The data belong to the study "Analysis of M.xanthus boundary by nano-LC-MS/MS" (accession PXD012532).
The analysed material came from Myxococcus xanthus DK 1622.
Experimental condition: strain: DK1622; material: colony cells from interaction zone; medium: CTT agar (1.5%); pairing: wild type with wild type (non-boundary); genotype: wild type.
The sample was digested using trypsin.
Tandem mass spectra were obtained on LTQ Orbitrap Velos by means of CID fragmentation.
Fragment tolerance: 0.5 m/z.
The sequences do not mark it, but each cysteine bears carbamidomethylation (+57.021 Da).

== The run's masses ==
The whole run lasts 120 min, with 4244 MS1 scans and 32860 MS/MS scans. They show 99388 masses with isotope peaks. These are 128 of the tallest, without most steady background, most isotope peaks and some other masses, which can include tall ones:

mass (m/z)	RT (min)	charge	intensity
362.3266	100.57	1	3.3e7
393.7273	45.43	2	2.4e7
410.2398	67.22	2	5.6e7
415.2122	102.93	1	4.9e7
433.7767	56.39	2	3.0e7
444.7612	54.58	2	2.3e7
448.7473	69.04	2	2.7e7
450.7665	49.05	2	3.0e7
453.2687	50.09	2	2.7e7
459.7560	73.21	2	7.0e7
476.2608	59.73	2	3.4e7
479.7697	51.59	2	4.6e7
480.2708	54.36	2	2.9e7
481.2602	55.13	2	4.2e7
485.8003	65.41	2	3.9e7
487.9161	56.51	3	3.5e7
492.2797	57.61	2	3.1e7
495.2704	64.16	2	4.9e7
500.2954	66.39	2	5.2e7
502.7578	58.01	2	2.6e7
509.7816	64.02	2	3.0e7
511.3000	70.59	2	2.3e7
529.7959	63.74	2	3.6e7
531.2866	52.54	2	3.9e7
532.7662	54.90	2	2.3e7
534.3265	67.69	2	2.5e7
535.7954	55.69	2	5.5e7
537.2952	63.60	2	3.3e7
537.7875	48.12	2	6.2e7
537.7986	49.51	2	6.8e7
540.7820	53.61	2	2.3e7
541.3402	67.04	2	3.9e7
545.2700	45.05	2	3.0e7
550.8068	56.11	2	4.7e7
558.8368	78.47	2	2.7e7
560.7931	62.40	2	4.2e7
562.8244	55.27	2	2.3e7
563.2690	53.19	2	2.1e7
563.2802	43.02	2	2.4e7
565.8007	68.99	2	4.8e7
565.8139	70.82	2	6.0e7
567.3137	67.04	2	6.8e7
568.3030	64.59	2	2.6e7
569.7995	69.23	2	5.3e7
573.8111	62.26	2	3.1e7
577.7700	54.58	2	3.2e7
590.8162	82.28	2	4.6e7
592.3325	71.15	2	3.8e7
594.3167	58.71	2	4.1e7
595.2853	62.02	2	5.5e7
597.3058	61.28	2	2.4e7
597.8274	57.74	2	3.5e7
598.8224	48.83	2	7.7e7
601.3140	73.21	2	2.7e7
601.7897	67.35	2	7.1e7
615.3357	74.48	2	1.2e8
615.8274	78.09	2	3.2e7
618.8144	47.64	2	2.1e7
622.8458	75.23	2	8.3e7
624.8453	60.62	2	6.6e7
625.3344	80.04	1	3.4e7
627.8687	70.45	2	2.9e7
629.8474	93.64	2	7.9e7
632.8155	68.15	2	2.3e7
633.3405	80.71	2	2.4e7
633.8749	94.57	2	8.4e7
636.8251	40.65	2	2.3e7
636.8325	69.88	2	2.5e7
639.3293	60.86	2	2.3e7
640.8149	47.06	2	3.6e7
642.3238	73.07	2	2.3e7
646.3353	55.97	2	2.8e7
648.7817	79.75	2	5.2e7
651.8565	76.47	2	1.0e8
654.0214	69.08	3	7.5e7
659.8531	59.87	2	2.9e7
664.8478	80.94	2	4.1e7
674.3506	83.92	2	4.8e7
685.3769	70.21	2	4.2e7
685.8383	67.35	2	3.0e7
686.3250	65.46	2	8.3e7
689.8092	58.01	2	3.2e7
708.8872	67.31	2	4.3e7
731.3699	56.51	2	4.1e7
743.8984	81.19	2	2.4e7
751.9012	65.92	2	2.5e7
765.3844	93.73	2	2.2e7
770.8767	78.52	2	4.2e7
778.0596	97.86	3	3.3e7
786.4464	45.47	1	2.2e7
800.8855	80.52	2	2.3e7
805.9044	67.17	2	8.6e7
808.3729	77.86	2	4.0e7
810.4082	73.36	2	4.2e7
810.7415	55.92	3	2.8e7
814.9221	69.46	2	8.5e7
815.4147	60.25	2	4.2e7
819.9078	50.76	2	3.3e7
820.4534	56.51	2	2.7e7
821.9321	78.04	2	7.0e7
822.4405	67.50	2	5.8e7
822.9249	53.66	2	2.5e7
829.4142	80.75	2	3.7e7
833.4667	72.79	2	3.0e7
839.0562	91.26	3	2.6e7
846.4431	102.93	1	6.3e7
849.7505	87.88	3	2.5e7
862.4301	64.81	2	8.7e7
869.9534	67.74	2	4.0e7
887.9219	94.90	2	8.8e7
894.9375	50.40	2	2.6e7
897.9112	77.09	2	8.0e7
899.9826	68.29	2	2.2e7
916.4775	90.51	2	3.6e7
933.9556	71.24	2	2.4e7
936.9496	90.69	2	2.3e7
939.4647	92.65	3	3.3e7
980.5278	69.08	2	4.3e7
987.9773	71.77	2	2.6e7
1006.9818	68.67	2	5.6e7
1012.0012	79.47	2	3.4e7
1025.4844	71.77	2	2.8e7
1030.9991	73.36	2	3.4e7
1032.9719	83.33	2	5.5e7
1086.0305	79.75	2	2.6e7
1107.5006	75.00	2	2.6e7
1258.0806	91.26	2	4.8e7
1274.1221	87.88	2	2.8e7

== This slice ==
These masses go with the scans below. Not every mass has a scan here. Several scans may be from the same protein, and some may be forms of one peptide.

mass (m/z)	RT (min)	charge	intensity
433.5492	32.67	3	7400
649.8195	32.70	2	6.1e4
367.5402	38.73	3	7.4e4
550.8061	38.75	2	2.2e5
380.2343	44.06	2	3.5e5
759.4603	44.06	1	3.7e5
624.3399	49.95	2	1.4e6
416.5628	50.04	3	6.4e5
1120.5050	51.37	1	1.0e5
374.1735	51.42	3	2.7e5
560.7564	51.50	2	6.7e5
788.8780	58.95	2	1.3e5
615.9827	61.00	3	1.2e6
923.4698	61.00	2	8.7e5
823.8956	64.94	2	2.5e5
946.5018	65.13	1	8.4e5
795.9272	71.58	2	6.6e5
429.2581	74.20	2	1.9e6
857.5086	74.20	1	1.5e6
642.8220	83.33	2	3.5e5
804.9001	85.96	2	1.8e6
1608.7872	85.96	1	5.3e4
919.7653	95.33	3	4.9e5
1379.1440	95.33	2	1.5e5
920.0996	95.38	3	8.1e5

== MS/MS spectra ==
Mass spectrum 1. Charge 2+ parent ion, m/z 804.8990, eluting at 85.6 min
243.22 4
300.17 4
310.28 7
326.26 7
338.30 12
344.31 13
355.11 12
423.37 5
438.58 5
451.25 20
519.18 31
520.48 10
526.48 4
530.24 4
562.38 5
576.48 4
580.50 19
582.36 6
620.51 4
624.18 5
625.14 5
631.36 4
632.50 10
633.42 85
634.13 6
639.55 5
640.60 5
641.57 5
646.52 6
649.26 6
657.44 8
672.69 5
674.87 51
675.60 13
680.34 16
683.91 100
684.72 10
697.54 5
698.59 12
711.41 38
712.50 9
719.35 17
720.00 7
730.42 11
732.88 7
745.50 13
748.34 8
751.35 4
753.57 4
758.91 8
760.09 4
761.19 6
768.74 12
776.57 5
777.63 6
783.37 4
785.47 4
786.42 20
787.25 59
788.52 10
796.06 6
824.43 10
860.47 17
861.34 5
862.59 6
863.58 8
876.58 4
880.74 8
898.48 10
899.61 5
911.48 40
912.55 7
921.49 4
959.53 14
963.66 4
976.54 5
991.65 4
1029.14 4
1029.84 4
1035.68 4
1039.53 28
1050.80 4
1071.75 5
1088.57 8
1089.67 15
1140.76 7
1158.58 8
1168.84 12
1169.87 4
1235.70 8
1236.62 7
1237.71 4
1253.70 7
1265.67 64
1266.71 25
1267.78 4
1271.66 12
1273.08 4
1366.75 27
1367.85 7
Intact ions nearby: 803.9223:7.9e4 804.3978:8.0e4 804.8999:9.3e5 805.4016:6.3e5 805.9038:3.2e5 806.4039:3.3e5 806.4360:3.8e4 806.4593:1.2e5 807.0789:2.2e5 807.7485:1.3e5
Leading candidate: LETPEQSIMEIYR (confidence 99%)
From: DNA-directed RNA polymerase subunit beta (rpoB, Q1D7U3)
Identified fragments: {"243.22": "b2", "326.26": "b3-H2O", "338.30": "y2", "344.31": "b3", "423.37": "b4-H2O", "451.25": "y3", "520.48": "y8^2", "562.38": "y4-H2O", "580.50": "y4", "633.42": "y10^2", "674.87": "y11-H2O^2", "680.34": "b6-H2O", "683.91": "y11^2", "698.59": "b6", "711.41": "y5", "712.50": "y5 M+1", "785.47": "b7", "824.43": "y6", "898.48": "b8", "899.61": "b8 M+1", "911.48": "y7", "912.55": "y7 M+1", "1039.53": "y8", "1158.58": "b10", "1168.84": "y9", "1169.87": "y9 M+1", "1253.70": "b11-H2O", "1265.67": "y10", "1266.71": "y10 M+1", "1271.66": "b11", "1366.75": "y11", "1367.85": "y11 M+1"}

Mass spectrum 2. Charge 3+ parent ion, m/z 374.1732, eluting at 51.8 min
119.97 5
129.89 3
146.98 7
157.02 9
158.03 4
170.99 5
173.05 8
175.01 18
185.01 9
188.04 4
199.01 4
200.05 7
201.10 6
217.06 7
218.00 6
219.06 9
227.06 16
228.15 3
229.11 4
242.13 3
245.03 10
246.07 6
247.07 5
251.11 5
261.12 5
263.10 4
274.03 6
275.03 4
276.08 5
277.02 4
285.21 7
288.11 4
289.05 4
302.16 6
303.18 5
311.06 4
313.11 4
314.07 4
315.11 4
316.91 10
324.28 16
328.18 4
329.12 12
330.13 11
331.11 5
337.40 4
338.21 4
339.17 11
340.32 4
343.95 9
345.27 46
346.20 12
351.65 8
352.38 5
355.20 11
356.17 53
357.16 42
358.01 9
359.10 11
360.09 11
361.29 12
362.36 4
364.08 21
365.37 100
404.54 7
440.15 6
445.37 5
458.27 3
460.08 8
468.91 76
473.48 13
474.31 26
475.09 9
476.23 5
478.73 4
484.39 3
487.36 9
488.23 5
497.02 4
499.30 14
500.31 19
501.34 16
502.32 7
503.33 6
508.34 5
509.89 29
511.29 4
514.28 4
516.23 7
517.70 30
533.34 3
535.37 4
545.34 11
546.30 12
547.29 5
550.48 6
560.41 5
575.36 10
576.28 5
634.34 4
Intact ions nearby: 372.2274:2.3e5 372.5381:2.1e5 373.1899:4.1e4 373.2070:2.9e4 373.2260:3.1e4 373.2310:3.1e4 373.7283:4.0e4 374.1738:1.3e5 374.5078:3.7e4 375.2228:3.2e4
Leading candidate: SPGAFFDHDK (confidence 99%)
From: DNA-directed RNA polymerase subunit beta (rpoB, Q1D7U3)
Identified fragments: {"185.01": "b2", "242.13": "b3", "345.27": "y9^3", "468.91": "y8^2", "514.28": "y4"}

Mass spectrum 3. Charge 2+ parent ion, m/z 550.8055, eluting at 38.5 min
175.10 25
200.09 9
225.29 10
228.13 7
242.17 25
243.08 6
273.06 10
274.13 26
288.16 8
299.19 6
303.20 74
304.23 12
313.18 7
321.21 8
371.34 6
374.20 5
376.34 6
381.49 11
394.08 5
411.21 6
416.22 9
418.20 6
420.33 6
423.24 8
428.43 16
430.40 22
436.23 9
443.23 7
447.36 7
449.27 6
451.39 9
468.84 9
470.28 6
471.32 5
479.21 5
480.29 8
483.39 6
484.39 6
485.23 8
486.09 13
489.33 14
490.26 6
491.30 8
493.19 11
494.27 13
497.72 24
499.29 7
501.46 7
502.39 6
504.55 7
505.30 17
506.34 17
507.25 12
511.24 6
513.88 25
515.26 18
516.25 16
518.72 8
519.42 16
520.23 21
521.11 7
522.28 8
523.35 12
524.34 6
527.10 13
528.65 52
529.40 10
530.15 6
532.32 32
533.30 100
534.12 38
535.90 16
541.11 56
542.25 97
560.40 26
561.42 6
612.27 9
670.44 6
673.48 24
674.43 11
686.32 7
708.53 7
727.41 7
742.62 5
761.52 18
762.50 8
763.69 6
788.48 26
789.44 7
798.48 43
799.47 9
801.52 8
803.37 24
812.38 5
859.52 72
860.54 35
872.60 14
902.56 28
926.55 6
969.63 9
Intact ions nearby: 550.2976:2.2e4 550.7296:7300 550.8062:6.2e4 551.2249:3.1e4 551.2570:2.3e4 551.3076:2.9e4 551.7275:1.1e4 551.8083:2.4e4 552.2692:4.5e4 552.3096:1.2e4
Leading candidate: LQADIAADKR (confidence 99%)
From: DNA-directed RNA polymerase subunit beta (rpoB, Q1D7U3)
Identified fragments: {"175.10": "y1", "242.17": "b2", "303.20": "y2", "313.18": "b3", "411.21": "b4-NH3", "418.20": "y3", "430.40": "y8^2", "489.33": "y4", "490.26": "y4 M+1", "494.27": "y9^2", "523.35": "b5-H2O", "542.25": "parent-H2O^2", "560.40": "y5", "561.42": "y5 M+1", "612.27": "b6", "673.48": "y6", "674.43": "y6 M+1", "788.48": "y7", "789.44": "y7 M+1", "798.48": "b8", "799.47": "b8 M+1", "859.52": "y8", "860.54": "y8 M+1", "926.55": "b9"}

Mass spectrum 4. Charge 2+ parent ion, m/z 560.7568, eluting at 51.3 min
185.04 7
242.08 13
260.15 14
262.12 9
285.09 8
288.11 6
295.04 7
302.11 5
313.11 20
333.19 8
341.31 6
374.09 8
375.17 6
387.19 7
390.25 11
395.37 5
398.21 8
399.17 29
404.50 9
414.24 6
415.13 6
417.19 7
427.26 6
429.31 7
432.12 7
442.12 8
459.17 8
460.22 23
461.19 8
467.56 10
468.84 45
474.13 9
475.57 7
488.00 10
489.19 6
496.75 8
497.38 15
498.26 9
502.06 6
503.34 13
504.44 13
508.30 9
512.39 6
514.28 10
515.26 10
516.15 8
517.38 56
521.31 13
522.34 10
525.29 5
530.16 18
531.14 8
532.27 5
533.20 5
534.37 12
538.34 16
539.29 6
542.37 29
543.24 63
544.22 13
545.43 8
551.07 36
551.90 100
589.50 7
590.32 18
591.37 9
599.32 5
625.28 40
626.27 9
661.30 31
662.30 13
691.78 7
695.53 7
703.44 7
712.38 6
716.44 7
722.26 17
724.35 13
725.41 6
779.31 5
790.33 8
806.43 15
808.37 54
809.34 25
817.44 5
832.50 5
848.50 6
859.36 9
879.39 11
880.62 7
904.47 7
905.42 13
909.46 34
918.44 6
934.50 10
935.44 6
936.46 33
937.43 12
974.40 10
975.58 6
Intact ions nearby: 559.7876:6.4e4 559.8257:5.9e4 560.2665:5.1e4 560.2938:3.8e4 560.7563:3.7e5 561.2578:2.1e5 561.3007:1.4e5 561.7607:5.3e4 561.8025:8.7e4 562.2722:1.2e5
The same neutral mass as scan 2, in a different charge state and at about the same time. Shared peaks include scan 2's b2, b3, y4 and y8^2.
Leading candidate: SPGAFFDHDK (confidence 99%)
From: DNA-directed RNA polymerase subunit beta (rpoB, Q1D7U3)
Identified fragments: {"185.04": "b2", "242.08": "b3", "262.12": "y2", "285.09": "a4", "295.04": "b4-H2O", "313.11": "b4", "399.17": "y3", "442.12": "b5-H2O", "460.22": "b5", "461.19": "b5 M+1", "468.84": "y8^2", "514.28": "y4", "517.38": "y9^2", "551.90": "parent-H2O^2", "661.30": "y5", "662.30": "y5 M+1", "722.26": "b7", "790.33": "y6-H2O", "808.37": "y6", "809.34": "y6 M+1", "859.36": "b8", "879.39": "y7", "918.44": "y8-H2O", "936.46": "y8", "937.43": "y8 M+1", "974.40": "b9", "975.58": "b9 M+1"}

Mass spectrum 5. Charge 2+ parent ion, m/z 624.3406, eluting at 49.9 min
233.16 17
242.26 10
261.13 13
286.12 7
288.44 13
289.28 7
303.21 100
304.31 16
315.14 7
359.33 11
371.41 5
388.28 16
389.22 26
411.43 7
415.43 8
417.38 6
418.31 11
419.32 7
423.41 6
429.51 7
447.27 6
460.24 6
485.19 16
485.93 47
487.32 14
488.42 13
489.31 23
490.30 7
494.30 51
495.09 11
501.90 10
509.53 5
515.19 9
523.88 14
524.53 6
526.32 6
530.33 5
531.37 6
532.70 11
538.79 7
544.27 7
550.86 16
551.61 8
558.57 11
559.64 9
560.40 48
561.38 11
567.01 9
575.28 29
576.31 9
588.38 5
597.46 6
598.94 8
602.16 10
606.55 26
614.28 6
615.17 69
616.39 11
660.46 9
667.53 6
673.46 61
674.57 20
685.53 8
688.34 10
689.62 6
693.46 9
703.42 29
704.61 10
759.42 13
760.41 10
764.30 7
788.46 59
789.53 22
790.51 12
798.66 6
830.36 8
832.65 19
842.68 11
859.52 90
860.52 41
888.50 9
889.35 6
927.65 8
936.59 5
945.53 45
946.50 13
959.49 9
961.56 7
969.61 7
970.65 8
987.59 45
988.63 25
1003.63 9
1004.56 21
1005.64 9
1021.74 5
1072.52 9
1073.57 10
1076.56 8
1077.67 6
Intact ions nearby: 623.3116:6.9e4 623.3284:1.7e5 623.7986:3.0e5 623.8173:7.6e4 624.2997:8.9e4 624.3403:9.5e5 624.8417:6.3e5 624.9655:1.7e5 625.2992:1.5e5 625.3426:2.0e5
Relative to scan 3, the neutral mass is about 147.07 Da heavier. The peaks in common include that scan's y2, y3, y4, y5, y6, y7, y8 and y9^2. Shifted by that mass: scan 3's b2 to 389.22 (b3 here), b3 to 460.24 (b4 here), b6 to 759.42 (b7 here), b8 to 945.53 (b9 here), b9 to 1073.57 (b10 here).
Leading candidate: FLQADIAADKR (confidence 99%)
From: DNA-directed RNA polymerase subunit beta (rpoB, Q1D7U3)
Identified fragments: {"233.16": "a2", "261.13": "b2", "303.21": "y2", "389.22": "b3", "418.31": "y3", "460.24": "b4", "489.31": "y4", "490.30": "y4 M+1", "494.30": "y9^2", "550.86": "y10^2", "560.40": "y5", "561.38": "y5 M+1", "575.28": "b5", "576.31": "b5 M+1", "615.17": "parent-H2O^2", "673.46": "y6", "674.57": "y6 M+1", "688.34": "b6", "759.42": "b7", "788.46": "y7", "789.53": "y7 M+1", "859.52": "y8", "860.52": "y8 M+1", "945.53": "b9", "946.50": "b9 M+1", "969.61": "y9-H2O", "987.59": "y9", "988.63": "y9 M+1", "1073.57": "b10"}

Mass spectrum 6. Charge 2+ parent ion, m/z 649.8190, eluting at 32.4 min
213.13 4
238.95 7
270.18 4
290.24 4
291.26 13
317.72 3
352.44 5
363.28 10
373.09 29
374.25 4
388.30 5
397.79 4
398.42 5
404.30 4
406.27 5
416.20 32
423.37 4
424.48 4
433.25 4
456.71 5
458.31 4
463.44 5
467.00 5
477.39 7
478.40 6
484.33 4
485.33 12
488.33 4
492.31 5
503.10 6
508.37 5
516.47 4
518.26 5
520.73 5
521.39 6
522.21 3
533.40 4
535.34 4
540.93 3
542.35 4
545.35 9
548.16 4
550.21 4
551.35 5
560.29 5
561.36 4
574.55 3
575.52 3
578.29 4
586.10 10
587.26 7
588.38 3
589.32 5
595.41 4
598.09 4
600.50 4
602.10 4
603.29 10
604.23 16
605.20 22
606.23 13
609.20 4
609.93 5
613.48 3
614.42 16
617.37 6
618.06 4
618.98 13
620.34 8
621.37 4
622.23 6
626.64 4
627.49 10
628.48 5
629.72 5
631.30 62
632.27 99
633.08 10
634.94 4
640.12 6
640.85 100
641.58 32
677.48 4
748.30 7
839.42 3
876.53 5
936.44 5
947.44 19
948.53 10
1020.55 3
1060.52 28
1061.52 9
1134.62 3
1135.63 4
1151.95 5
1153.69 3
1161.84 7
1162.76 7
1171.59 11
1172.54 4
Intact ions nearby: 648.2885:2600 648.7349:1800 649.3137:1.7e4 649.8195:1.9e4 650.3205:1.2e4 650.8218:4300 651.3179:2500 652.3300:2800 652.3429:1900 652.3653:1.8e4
Leading candidate: HTIAQANAETDK (confidence 98%)
From: DNA-directed RNA polymerase subunit beta (rpoB, Q1D7U3)
Identified fragments: {"363.28": "y3", "423.37": "b4", "492.31": "y4", "533.40": "b5-H2O", "545.35": "y5-H2O", "551.35": "b5", "604.23": "b6-H2O", "605.20": "b6-NH3", "622.23": "b6", "640.85": "parent-H2O^2", "748.30": "y7", "876.53": "y8", "936.44": "b9", "947.44": "y9", "948.53": "y9 M+1", "1020.55": "b10-NH3", "1060.52": "y10", "1061.52": "y10 M+1"}

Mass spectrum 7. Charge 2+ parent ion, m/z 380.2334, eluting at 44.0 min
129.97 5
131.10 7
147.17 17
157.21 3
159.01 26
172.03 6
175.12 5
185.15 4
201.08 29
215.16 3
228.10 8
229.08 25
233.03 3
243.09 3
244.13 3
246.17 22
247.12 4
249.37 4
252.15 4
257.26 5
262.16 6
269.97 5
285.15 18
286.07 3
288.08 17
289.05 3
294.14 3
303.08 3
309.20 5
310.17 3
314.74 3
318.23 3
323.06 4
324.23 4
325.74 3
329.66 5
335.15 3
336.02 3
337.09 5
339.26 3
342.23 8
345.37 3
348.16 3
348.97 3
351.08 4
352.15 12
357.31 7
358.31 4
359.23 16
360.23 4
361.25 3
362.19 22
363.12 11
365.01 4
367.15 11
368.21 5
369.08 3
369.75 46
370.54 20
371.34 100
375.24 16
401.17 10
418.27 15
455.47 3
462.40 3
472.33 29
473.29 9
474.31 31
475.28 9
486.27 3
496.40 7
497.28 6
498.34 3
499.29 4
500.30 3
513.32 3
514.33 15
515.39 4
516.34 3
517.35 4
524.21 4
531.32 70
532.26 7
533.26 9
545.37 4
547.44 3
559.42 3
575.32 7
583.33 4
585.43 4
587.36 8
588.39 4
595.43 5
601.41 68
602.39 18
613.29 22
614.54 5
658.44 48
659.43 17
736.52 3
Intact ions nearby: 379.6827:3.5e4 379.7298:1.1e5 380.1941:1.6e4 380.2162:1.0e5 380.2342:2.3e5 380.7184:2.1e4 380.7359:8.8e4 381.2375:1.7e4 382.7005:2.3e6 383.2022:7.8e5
Leading candidate: TGELIVK (confidence 99%)
From: DNA-directed RNA polymerase subunit beta (rpoB, Q1D7U3)
Identified fragments: {"131.10": "a2", "147.17": "y1", "159.01": "b2", "246.17": "y2", "288.08": "b3", "342.23": "y3-NH3", "359.23": "y3", "360.23": "y3 M+1", "371.34": "parent-H2O^2", "401.17": "b4", "472.33": "y4", "473.29": "y4 M+1", "514.33": "b5", "515.39": "b5 M+1", "583.33": "y5-H2O", "601.41": "y5", "602.39": "y5 M+1", "613.29": "b6", "658.44": "y6", "659.43": "y6 M+1"}

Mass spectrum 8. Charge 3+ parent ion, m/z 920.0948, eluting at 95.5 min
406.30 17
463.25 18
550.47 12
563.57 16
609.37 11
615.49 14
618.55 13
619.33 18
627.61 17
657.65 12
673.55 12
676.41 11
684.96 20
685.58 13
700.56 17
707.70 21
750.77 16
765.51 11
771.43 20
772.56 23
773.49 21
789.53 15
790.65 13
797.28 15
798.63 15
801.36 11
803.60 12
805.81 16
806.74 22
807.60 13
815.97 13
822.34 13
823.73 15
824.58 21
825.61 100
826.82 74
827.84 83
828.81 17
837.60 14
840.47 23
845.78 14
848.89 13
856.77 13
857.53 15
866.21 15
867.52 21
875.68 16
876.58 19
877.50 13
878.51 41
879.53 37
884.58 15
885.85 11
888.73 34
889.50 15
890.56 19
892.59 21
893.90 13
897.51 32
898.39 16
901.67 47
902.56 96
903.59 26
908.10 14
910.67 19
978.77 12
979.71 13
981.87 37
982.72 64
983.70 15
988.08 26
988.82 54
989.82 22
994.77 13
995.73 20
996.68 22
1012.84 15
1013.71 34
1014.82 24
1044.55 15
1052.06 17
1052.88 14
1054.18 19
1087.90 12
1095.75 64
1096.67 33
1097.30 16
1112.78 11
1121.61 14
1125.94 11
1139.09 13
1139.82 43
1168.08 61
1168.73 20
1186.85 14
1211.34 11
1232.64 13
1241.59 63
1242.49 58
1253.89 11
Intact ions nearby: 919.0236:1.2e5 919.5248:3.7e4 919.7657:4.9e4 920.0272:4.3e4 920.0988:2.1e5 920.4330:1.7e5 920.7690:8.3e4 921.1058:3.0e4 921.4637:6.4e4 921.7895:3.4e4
Leading candidate: EFFGSSQLSQ[Deamidated]FMDQTNPLSEVTHK (confidence 50%); EFFGSSQ[Deamidated]LSQFMDQTNPLSEVTHK (confidence 15%); EFFGSSQLSQFMDQ[Deamidated]TNPLSEVTHK (confidence 15%); EFFGSSQLSQFMDQTN[Deamidated]PLSEVTHK (confidence 10%)
Same sequence; the site is what is uncertain.
From: DNA-directed RNA polymerase subunit beta (rpoB, Q1D7U3)
Identified fragments (top candidate): {"684.96": "y12^2", "888.73": "y15^2", "910.67": "y8", "988.82": "y17^2", "1139.82": "y20^2", "1168.08": "y21^2", "1241.59": "y22^2"}

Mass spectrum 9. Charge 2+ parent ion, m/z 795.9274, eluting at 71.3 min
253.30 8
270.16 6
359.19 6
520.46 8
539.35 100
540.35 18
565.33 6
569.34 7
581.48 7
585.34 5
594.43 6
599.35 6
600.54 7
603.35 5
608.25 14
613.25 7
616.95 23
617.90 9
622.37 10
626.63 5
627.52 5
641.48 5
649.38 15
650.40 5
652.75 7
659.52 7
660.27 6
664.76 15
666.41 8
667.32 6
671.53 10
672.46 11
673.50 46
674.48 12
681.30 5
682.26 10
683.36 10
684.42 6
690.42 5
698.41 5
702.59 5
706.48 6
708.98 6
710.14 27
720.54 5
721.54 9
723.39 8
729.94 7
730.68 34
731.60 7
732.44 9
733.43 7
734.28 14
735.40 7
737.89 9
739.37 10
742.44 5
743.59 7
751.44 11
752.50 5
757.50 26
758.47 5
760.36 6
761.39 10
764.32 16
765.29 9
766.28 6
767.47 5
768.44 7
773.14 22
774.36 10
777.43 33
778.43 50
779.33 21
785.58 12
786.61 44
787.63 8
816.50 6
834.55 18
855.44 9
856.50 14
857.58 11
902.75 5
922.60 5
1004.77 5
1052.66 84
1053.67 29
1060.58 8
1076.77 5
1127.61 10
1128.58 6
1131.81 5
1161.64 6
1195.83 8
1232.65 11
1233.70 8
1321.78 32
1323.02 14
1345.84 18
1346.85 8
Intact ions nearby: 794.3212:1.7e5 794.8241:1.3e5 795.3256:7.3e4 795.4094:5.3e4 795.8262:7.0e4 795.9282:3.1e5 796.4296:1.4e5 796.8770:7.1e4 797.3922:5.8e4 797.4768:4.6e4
Leading candidate: LRPGDPPTPETAINL (confidence 99%)
From: DNA-directed RNA polymerase subunit beta (rpoB, Q1D7U3)
Identified fragments: {"253.30": "b2-NH3", "539.35": "b5", "540.35": "b5 M+1", "616.95": "b12^2", "673.50": "b13^2", "730.68": "b14^2 or y14-H2O^2", "757.50": "y7", "758.47": "y7 M+1", "786.61": "parent-H2O^2", "816.50": "b8-H2O", "834.55": "b8", "1052.66": "y10", "1053.67": "y10 M+1", "1060.58": "b10", "1161.64": "b11", "1232.65": "b12", "1233.70": "b12 M+1", "1321.78": "y13", "1345.84": "b13", "1346.85": "b13 M+1"}

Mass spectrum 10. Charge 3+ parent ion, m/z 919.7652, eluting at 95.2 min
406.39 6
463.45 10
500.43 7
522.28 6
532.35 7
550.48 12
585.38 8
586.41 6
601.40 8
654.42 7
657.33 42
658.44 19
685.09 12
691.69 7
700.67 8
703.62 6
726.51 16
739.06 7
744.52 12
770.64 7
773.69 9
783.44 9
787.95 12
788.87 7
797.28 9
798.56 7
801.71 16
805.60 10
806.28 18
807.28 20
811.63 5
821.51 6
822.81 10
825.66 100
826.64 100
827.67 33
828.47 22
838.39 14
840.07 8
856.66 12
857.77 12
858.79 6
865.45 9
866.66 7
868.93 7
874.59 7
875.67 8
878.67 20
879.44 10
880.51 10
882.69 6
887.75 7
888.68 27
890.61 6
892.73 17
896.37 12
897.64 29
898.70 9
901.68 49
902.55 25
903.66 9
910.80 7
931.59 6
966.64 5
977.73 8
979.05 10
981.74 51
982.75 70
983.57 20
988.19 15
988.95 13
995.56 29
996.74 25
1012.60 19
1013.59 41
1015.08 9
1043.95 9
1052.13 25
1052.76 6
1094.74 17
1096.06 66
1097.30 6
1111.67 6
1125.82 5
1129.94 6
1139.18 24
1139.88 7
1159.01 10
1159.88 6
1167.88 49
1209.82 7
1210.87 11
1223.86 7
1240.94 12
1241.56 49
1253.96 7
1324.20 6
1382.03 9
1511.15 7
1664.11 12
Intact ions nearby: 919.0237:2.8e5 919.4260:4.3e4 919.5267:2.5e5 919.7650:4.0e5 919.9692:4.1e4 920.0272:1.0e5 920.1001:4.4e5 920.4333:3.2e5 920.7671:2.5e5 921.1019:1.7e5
Leading candidate: EFFGSSQLSQFMDQTNPLSEVTHK (confidence 99%)
From: DNA-directed RNA polymerase subunit beta (rpoB, Q1D7U3)
Identified fragments: {"685.09": "y12^2", "783.44": "b7", "896.37": "b8", "931.59": "y16^2", "979.05": "y17-H2O^2", "988.19": "y17^2", "1052.13": "y18^2", "1111.67": "b10", "1139.18": "y20^2", "1167.88": "y21^2", "1240.94": "y22^2"}

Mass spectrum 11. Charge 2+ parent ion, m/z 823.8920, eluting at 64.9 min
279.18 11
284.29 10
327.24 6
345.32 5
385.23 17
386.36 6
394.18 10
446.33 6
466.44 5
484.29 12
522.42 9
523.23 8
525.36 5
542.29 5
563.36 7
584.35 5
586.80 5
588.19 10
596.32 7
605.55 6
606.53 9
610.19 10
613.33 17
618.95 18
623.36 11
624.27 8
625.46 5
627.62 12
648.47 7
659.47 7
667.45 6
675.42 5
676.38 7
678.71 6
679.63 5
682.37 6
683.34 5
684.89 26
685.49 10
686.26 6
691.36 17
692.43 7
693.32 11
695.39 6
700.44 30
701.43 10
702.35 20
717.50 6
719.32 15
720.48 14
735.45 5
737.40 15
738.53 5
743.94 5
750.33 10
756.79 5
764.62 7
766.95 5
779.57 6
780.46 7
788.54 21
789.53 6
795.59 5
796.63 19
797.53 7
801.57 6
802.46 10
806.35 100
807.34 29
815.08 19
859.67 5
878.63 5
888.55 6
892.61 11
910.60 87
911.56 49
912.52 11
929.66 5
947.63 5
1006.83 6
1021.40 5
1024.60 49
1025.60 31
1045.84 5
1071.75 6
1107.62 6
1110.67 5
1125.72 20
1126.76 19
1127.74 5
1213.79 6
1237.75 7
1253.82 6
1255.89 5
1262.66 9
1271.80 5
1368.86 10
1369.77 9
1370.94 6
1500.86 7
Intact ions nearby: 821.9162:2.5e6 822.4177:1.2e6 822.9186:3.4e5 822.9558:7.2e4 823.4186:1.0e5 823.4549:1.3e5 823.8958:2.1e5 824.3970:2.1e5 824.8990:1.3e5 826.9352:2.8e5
Leading candidate: FMDQTNPLSEVTHK (confidence 99%)
From: DNA-directed RNA polymerase subunit beta (rpoB, Q1D7U3)
Identified fragments: {"279.18": "b2", "284.29": "y2", "385.23": "y3", "386.36": "y3 M+1", "394.18": "b3", "466.44": "y4-H2O", "484.29": "y4", "522.42": "b4", "563.36": "y10^2", "596.32": "y5-NH3", "613.33": "y5", "623.36": "b5", "627.62": "y11^2", "682.37": "y6-H2O", "684.89": "y12^2", "700.44": "y6", "701.43": "y6 M+1", "719.32": "b6-H2O", "737.40": "b6", "738.53": "b6 M+1", "750.33": "y13^2", "795.59": "y7-H2O", "815.08": "parent-H2O^2", "892.61": "y8-H2O", "910.60": "y8", "911.56": "y8 M+1", "947.63": "b8", "1024.60": "y9", "1025.60": "y9 M+1", "1107.62": "y10-H2O", "1125.72": "y10", "1253.82": "y11", "1262.66": "b11", "1368.86": "y12", "1369.77": "y12 M+1", "1500.86": "b13"}

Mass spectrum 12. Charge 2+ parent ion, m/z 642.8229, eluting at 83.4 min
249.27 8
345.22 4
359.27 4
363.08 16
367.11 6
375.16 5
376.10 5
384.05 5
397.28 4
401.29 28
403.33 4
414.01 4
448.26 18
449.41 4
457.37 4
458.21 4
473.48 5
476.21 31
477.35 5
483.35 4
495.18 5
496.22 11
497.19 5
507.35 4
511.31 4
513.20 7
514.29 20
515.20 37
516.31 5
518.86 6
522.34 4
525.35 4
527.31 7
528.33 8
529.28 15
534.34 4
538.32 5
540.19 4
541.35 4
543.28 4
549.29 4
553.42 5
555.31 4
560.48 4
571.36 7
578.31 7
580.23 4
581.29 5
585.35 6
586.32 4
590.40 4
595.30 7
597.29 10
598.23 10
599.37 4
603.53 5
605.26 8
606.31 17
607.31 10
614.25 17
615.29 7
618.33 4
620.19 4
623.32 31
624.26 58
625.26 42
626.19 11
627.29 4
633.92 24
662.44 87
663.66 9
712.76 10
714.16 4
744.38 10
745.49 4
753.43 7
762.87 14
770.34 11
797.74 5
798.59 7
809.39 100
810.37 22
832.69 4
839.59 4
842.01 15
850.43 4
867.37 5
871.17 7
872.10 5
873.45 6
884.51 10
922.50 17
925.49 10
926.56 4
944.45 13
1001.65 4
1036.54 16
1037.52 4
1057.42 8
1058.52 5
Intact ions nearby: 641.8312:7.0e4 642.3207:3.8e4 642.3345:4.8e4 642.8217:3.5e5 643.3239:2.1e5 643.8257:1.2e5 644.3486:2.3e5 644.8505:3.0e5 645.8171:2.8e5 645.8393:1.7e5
Leading candidate: FTNLFFNPER (confidence 99%)
From: DNA-directed RNA polymerase subunit beta (rpoB, Q1D7U3)
Identified fragments: {"345.22": "b3-H2O", "363.08": "b3", "401.29": "y3", "448.26": "a4", "458.21": "b4-H2O", "476.21": "b4", "477.35": "b4 M+1", "515.20": "y4", "516.31": "y4 M+1", "605.26": "b5-H2O", "606.31": "b5-NH3", "623.32": "b5", "633.92": "parent-H2O^2", "662.44": "y5", "753.43": "b6-NH3", "770.34": "b6", "809.39": "y6", "810.37": "y6 M+1", "867.37": "b7-NH3", "884.51": "b7", "922.50": "y7", "1036.54": "y8", "1037.52": "y8 M+1"}

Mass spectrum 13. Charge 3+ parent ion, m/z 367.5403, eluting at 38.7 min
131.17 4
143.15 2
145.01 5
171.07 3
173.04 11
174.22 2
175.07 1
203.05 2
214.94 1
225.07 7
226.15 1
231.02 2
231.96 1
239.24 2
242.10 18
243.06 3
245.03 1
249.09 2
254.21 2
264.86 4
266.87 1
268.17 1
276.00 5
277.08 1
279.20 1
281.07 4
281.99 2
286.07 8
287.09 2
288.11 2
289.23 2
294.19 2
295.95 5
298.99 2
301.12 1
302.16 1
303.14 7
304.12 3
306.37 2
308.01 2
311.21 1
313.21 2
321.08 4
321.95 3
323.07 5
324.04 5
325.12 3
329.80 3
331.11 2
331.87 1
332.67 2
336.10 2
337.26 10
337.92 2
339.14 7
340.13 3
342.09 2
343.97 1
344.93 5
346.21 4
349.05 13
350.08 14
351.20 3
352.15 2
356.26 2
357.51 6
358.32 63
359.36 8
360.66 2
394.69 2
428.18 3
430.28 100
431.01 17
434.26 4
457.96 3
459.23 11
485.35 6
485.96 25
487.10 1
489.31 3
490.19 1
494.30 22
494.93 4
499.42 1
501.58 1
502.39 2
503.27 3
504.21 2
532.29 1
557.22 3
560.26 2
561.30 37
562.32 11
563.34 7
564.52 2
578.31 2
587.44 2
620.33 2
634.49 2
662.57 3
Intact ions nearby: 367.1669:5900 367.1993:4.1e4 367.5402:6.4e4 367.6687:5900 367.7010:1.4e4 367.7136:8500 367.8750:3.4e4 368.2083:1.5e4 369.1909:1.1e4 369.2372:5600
The same neutral mass as scan 3, in a different charge state and at about the same time. Shared peaks include that scan's b2, b3, y2, y4, y8^2 and y9^2.
Leading candidate: LQADIAADKR (confidence 99%)
From: DNA-directed RNA polymerase subunit beta (rpoB, Q1D7U3)
Identified fragments: {"242.10": "b2", "286.07": "y2-NH3", "303.14": "y2", "313.21": "b3", "337.26": "y6^2", "428.18": "b4", "430.28": "y8^2", "489.31": "y4", "490.19": "y4 M+1", "494.30": "y9^2"}

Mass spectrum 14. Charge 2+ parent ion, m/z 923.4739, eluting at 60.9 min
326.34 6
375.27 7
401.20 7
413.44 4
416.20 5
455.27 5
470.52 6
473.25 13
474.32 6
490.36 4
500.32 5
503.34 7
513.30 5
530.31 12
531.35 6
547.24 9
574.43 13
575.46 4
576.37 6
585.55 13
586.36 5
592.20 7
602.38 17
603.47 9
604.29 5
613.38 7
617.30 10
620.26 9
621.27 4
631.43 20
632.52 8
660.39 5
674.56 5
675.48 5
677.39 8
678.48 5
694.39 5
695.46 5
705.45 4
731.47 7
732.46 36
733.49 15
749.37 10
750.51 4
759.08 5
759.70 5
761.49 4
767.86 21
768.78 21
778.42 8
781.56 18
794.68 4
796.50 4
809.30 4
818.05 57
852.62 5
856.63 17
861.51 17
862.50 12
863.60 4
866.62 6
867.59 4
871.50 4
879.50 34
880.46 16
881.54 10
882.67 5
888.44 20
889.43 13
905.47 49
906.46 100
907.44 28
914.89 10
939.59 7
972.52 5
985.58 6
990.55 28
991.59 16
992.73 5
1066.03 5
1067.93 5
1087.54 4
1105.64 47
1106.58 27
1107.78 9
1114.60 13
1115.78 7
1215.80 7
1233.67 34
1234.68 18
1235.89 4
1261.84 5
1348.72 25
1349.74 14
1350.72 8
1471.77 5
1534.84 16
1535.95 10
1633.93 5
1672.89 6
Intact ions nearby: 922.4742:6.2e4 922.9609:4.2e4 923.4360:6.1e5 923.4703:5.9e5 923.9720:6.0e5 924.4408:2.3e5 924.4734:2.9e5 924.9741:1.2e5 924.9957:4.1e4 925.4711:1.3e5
Leading candidate: LVVWDKDEETGAQSIR (confidence 99%)
From: DNA-directed RNA polymerase subunit beta (rpoB, Q1D7U3)
Identified fragments: {"375.27": "y3", "503.34": "y4", "574.43": "y5", "575.46": "y5 M+1", "617.30": "y11^2", "631.43": "y6", "632.52": "y6 M+1", "732.46": "y7", "733.49": "y7 M+1", "767.86": "y13^2", "856.63": "b7", "861.51": "y8", "862.50": "y8 M+1", "972.52": "y9-H2O", "985.58": "b8", "990.55": "y9", "991.59": "y9 M+1", "1087.54": "y10-H2O", "1105.64": "y10", "1106.58": "y10 M+1", "1114.60": "b9", "1115.78": "b9 M+1", "1233.67": "y11", "1234.68": "y11 M+1", "1348.72": "y12", "1349.74": "y12 M+1", "1471.77": "b13", "1534.84": "y13", "1535.95": "y13 M+1", "1633.93": "y14"}

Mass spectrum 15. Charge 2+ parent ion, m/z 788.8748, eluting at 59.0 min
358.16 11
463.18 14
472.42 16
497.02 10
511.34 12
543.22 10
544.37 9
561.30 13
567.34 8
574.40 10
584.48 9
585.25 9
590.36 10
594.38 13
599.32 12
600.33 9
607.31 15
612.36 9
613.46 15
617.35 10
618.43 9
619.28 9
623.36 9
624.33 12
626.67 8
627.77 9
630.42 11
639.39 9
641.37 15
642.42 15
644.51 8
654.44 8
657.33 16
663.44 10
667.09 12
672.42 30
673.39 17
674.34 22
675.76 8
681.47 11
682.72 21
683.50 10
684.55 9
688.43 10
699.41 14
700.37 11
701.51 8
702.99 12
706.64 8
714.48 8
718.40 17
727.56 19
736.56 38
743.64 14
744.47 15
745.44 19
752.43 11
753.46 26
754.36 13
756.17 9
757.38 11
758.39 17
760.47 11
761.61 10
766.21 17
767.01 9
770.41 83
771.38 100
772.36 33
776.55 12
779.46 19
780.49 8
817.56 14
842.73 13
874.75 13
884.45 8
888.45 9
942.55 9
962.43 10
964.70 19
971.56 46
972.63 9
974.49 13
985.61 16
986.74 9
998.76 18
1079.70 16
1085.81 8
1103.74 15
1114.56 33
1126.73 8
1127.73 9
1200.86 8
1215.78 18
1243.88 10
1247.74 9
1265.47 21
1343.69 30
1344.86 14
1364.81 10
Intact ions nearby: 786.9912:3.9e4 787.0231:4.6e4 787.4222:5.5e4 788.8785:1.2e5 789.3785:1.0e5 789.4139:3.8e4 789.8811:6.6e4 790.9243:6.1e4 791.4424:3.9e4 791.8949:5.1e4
Compared with scan 14, the neutral mass is about 269.20 Da lighter. Shared peaks include scan 14's b8 and b9. Shifted by that mass: scan 14's y7 to 463.18 (y5 here), y11 to 964.70 (y9 here), y12 to 1079.70 (y10 here), y13 to 1265.47 (y11 here), y14 to 1364.81 (y12 here).
Leading candidate: LVVWDKDEETGAQS (confidence 99%)
From: DNA-directed RNA polymerase subunit beta (rpoB, Q1D7U3)
Identified fragments: {"463.18": "y5", "613.46": "b5", "736.56": "b13^2", "964.70": "y9", "985.61": "b8", "986.74": "b8 M+1", "1079.70": "y10", "1114.56": "b9", "1215.78": "b10", "1265.47": "y11", "1343.69": "b12", "1344.86": "b12 M+1", "1364.81": "y12"}

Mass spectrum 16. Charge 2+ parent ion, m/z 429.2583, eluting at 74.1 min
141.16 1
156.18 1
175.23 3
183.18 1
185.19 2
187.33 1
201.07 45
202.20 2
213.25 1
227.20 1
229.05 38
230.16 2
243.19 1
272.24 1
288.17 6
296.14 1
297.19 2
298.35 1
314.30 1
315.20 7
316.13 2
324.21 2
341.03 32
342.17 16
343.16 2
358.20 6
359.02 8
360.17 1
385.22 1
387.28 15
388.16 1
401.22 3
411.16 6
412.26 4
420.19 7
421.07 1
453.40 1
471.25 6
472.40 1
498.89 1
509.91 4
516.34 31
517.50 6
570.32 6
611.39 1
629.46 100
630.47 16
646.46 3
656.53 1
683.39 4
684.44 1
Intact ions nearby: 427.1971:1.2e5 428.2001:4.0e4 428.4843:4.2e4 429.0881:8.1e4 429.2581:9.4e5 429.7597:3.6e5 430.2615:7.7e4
Leading candidate: DILEVIR (confidence 85%); DLLEVLR (confidence 10%)
The sequence fits with Ile and with Leu.
From: DNA-directed RNA polymerase subunit beta (rpoB, Q1D7U3)
Identified fragments (top candidate): {"175.23": "y1", "201.07": "a2", "229.05": "b2", "288.17": "y2", "315.20": "y5^2", "342.17": "b3", "387.28": "y3", "388.16": "y3 M+1", "471.25": "b4", "472.40": "b4 M+1", "516.34": "y4", "517.50": "y4 M+1", "570.32": "b5", "629.46": "y5", "630.47": "y5 M+1", "683.39": "b6", "684.44": "b6 M+1"}

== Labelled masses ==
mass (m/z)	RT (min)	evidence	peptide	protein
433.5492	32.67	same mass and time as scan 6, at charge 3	HTIAQANAETDK	rpoB
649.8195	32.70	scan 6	HTIAQANAETDK	rpoB
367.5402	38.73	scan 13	LQADIAADKR	rpoB
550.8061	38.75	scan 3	LQADIAADKR	rpoB
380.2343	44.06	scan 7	TGELIVK	rpoB
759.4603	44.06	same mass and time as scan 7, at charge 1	TGELIVK	rpoB
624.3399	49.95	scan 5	FLQADIAADKR	rpoB
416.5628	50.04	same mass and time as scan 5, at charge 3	FLQADIAADKR	rpoB
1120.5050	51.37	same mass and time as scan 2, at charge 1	SPGAFFDHDK	rpoB
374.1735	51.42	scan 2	SPGAFFDHDK	rpoB
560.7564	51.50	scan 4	SPGAFFDHDK	rpoB
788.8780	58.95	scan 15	LVVWDKDEETGAQS	rpoB
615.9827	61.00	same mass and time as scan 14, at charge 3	LVVWDKDEETGAQSIR	rpoB
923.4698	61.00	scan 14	LVVWDKDEETGAQSIR	rpoB
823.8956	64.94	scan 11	FMDQTNPLSEVTHK	rpoB
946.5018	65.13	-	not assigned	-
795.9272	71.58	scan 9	LRPGDPPTPETAINL	rpoB
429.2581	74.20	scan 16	DILEVIR	rpoB
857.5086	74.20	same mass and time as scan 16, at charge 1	DILEVIR	rpoB
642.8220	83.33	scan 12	FTNLFFNPER	rpoB
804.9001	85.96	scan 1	LETPEQSIMEIYR	rpoB
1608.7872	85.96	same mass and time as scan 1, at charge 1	LETPEQSIMEIYR	rpoB
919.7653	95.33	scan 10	EFFGSSQLSQFMDQTNPLSEVTHK	rpoB
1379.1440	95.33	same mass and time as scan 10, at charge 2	EFFGSSQLSQFMDQTNPLSEVTHK	rpoB
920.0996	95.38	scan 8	EFFGSSQLSQ[Deamidated]FMDQTNPLSEVTHK (site uncertain)	rpoB

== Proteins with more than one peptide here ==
- Scans 1, 2, 3, 4, 5, 6, 7, 8, 9, 10, 11, 12, 13, 14, 15 and 16: 13 peptides of DNA-directed RNA polymerase subunit beta (rpoB, Q1D7U3). These scans cover residues 38-48, 106-121, 158-167, 280-286, 378-390, 392-416, 446-452, 526-549 and 636-647 of its 1408 residues.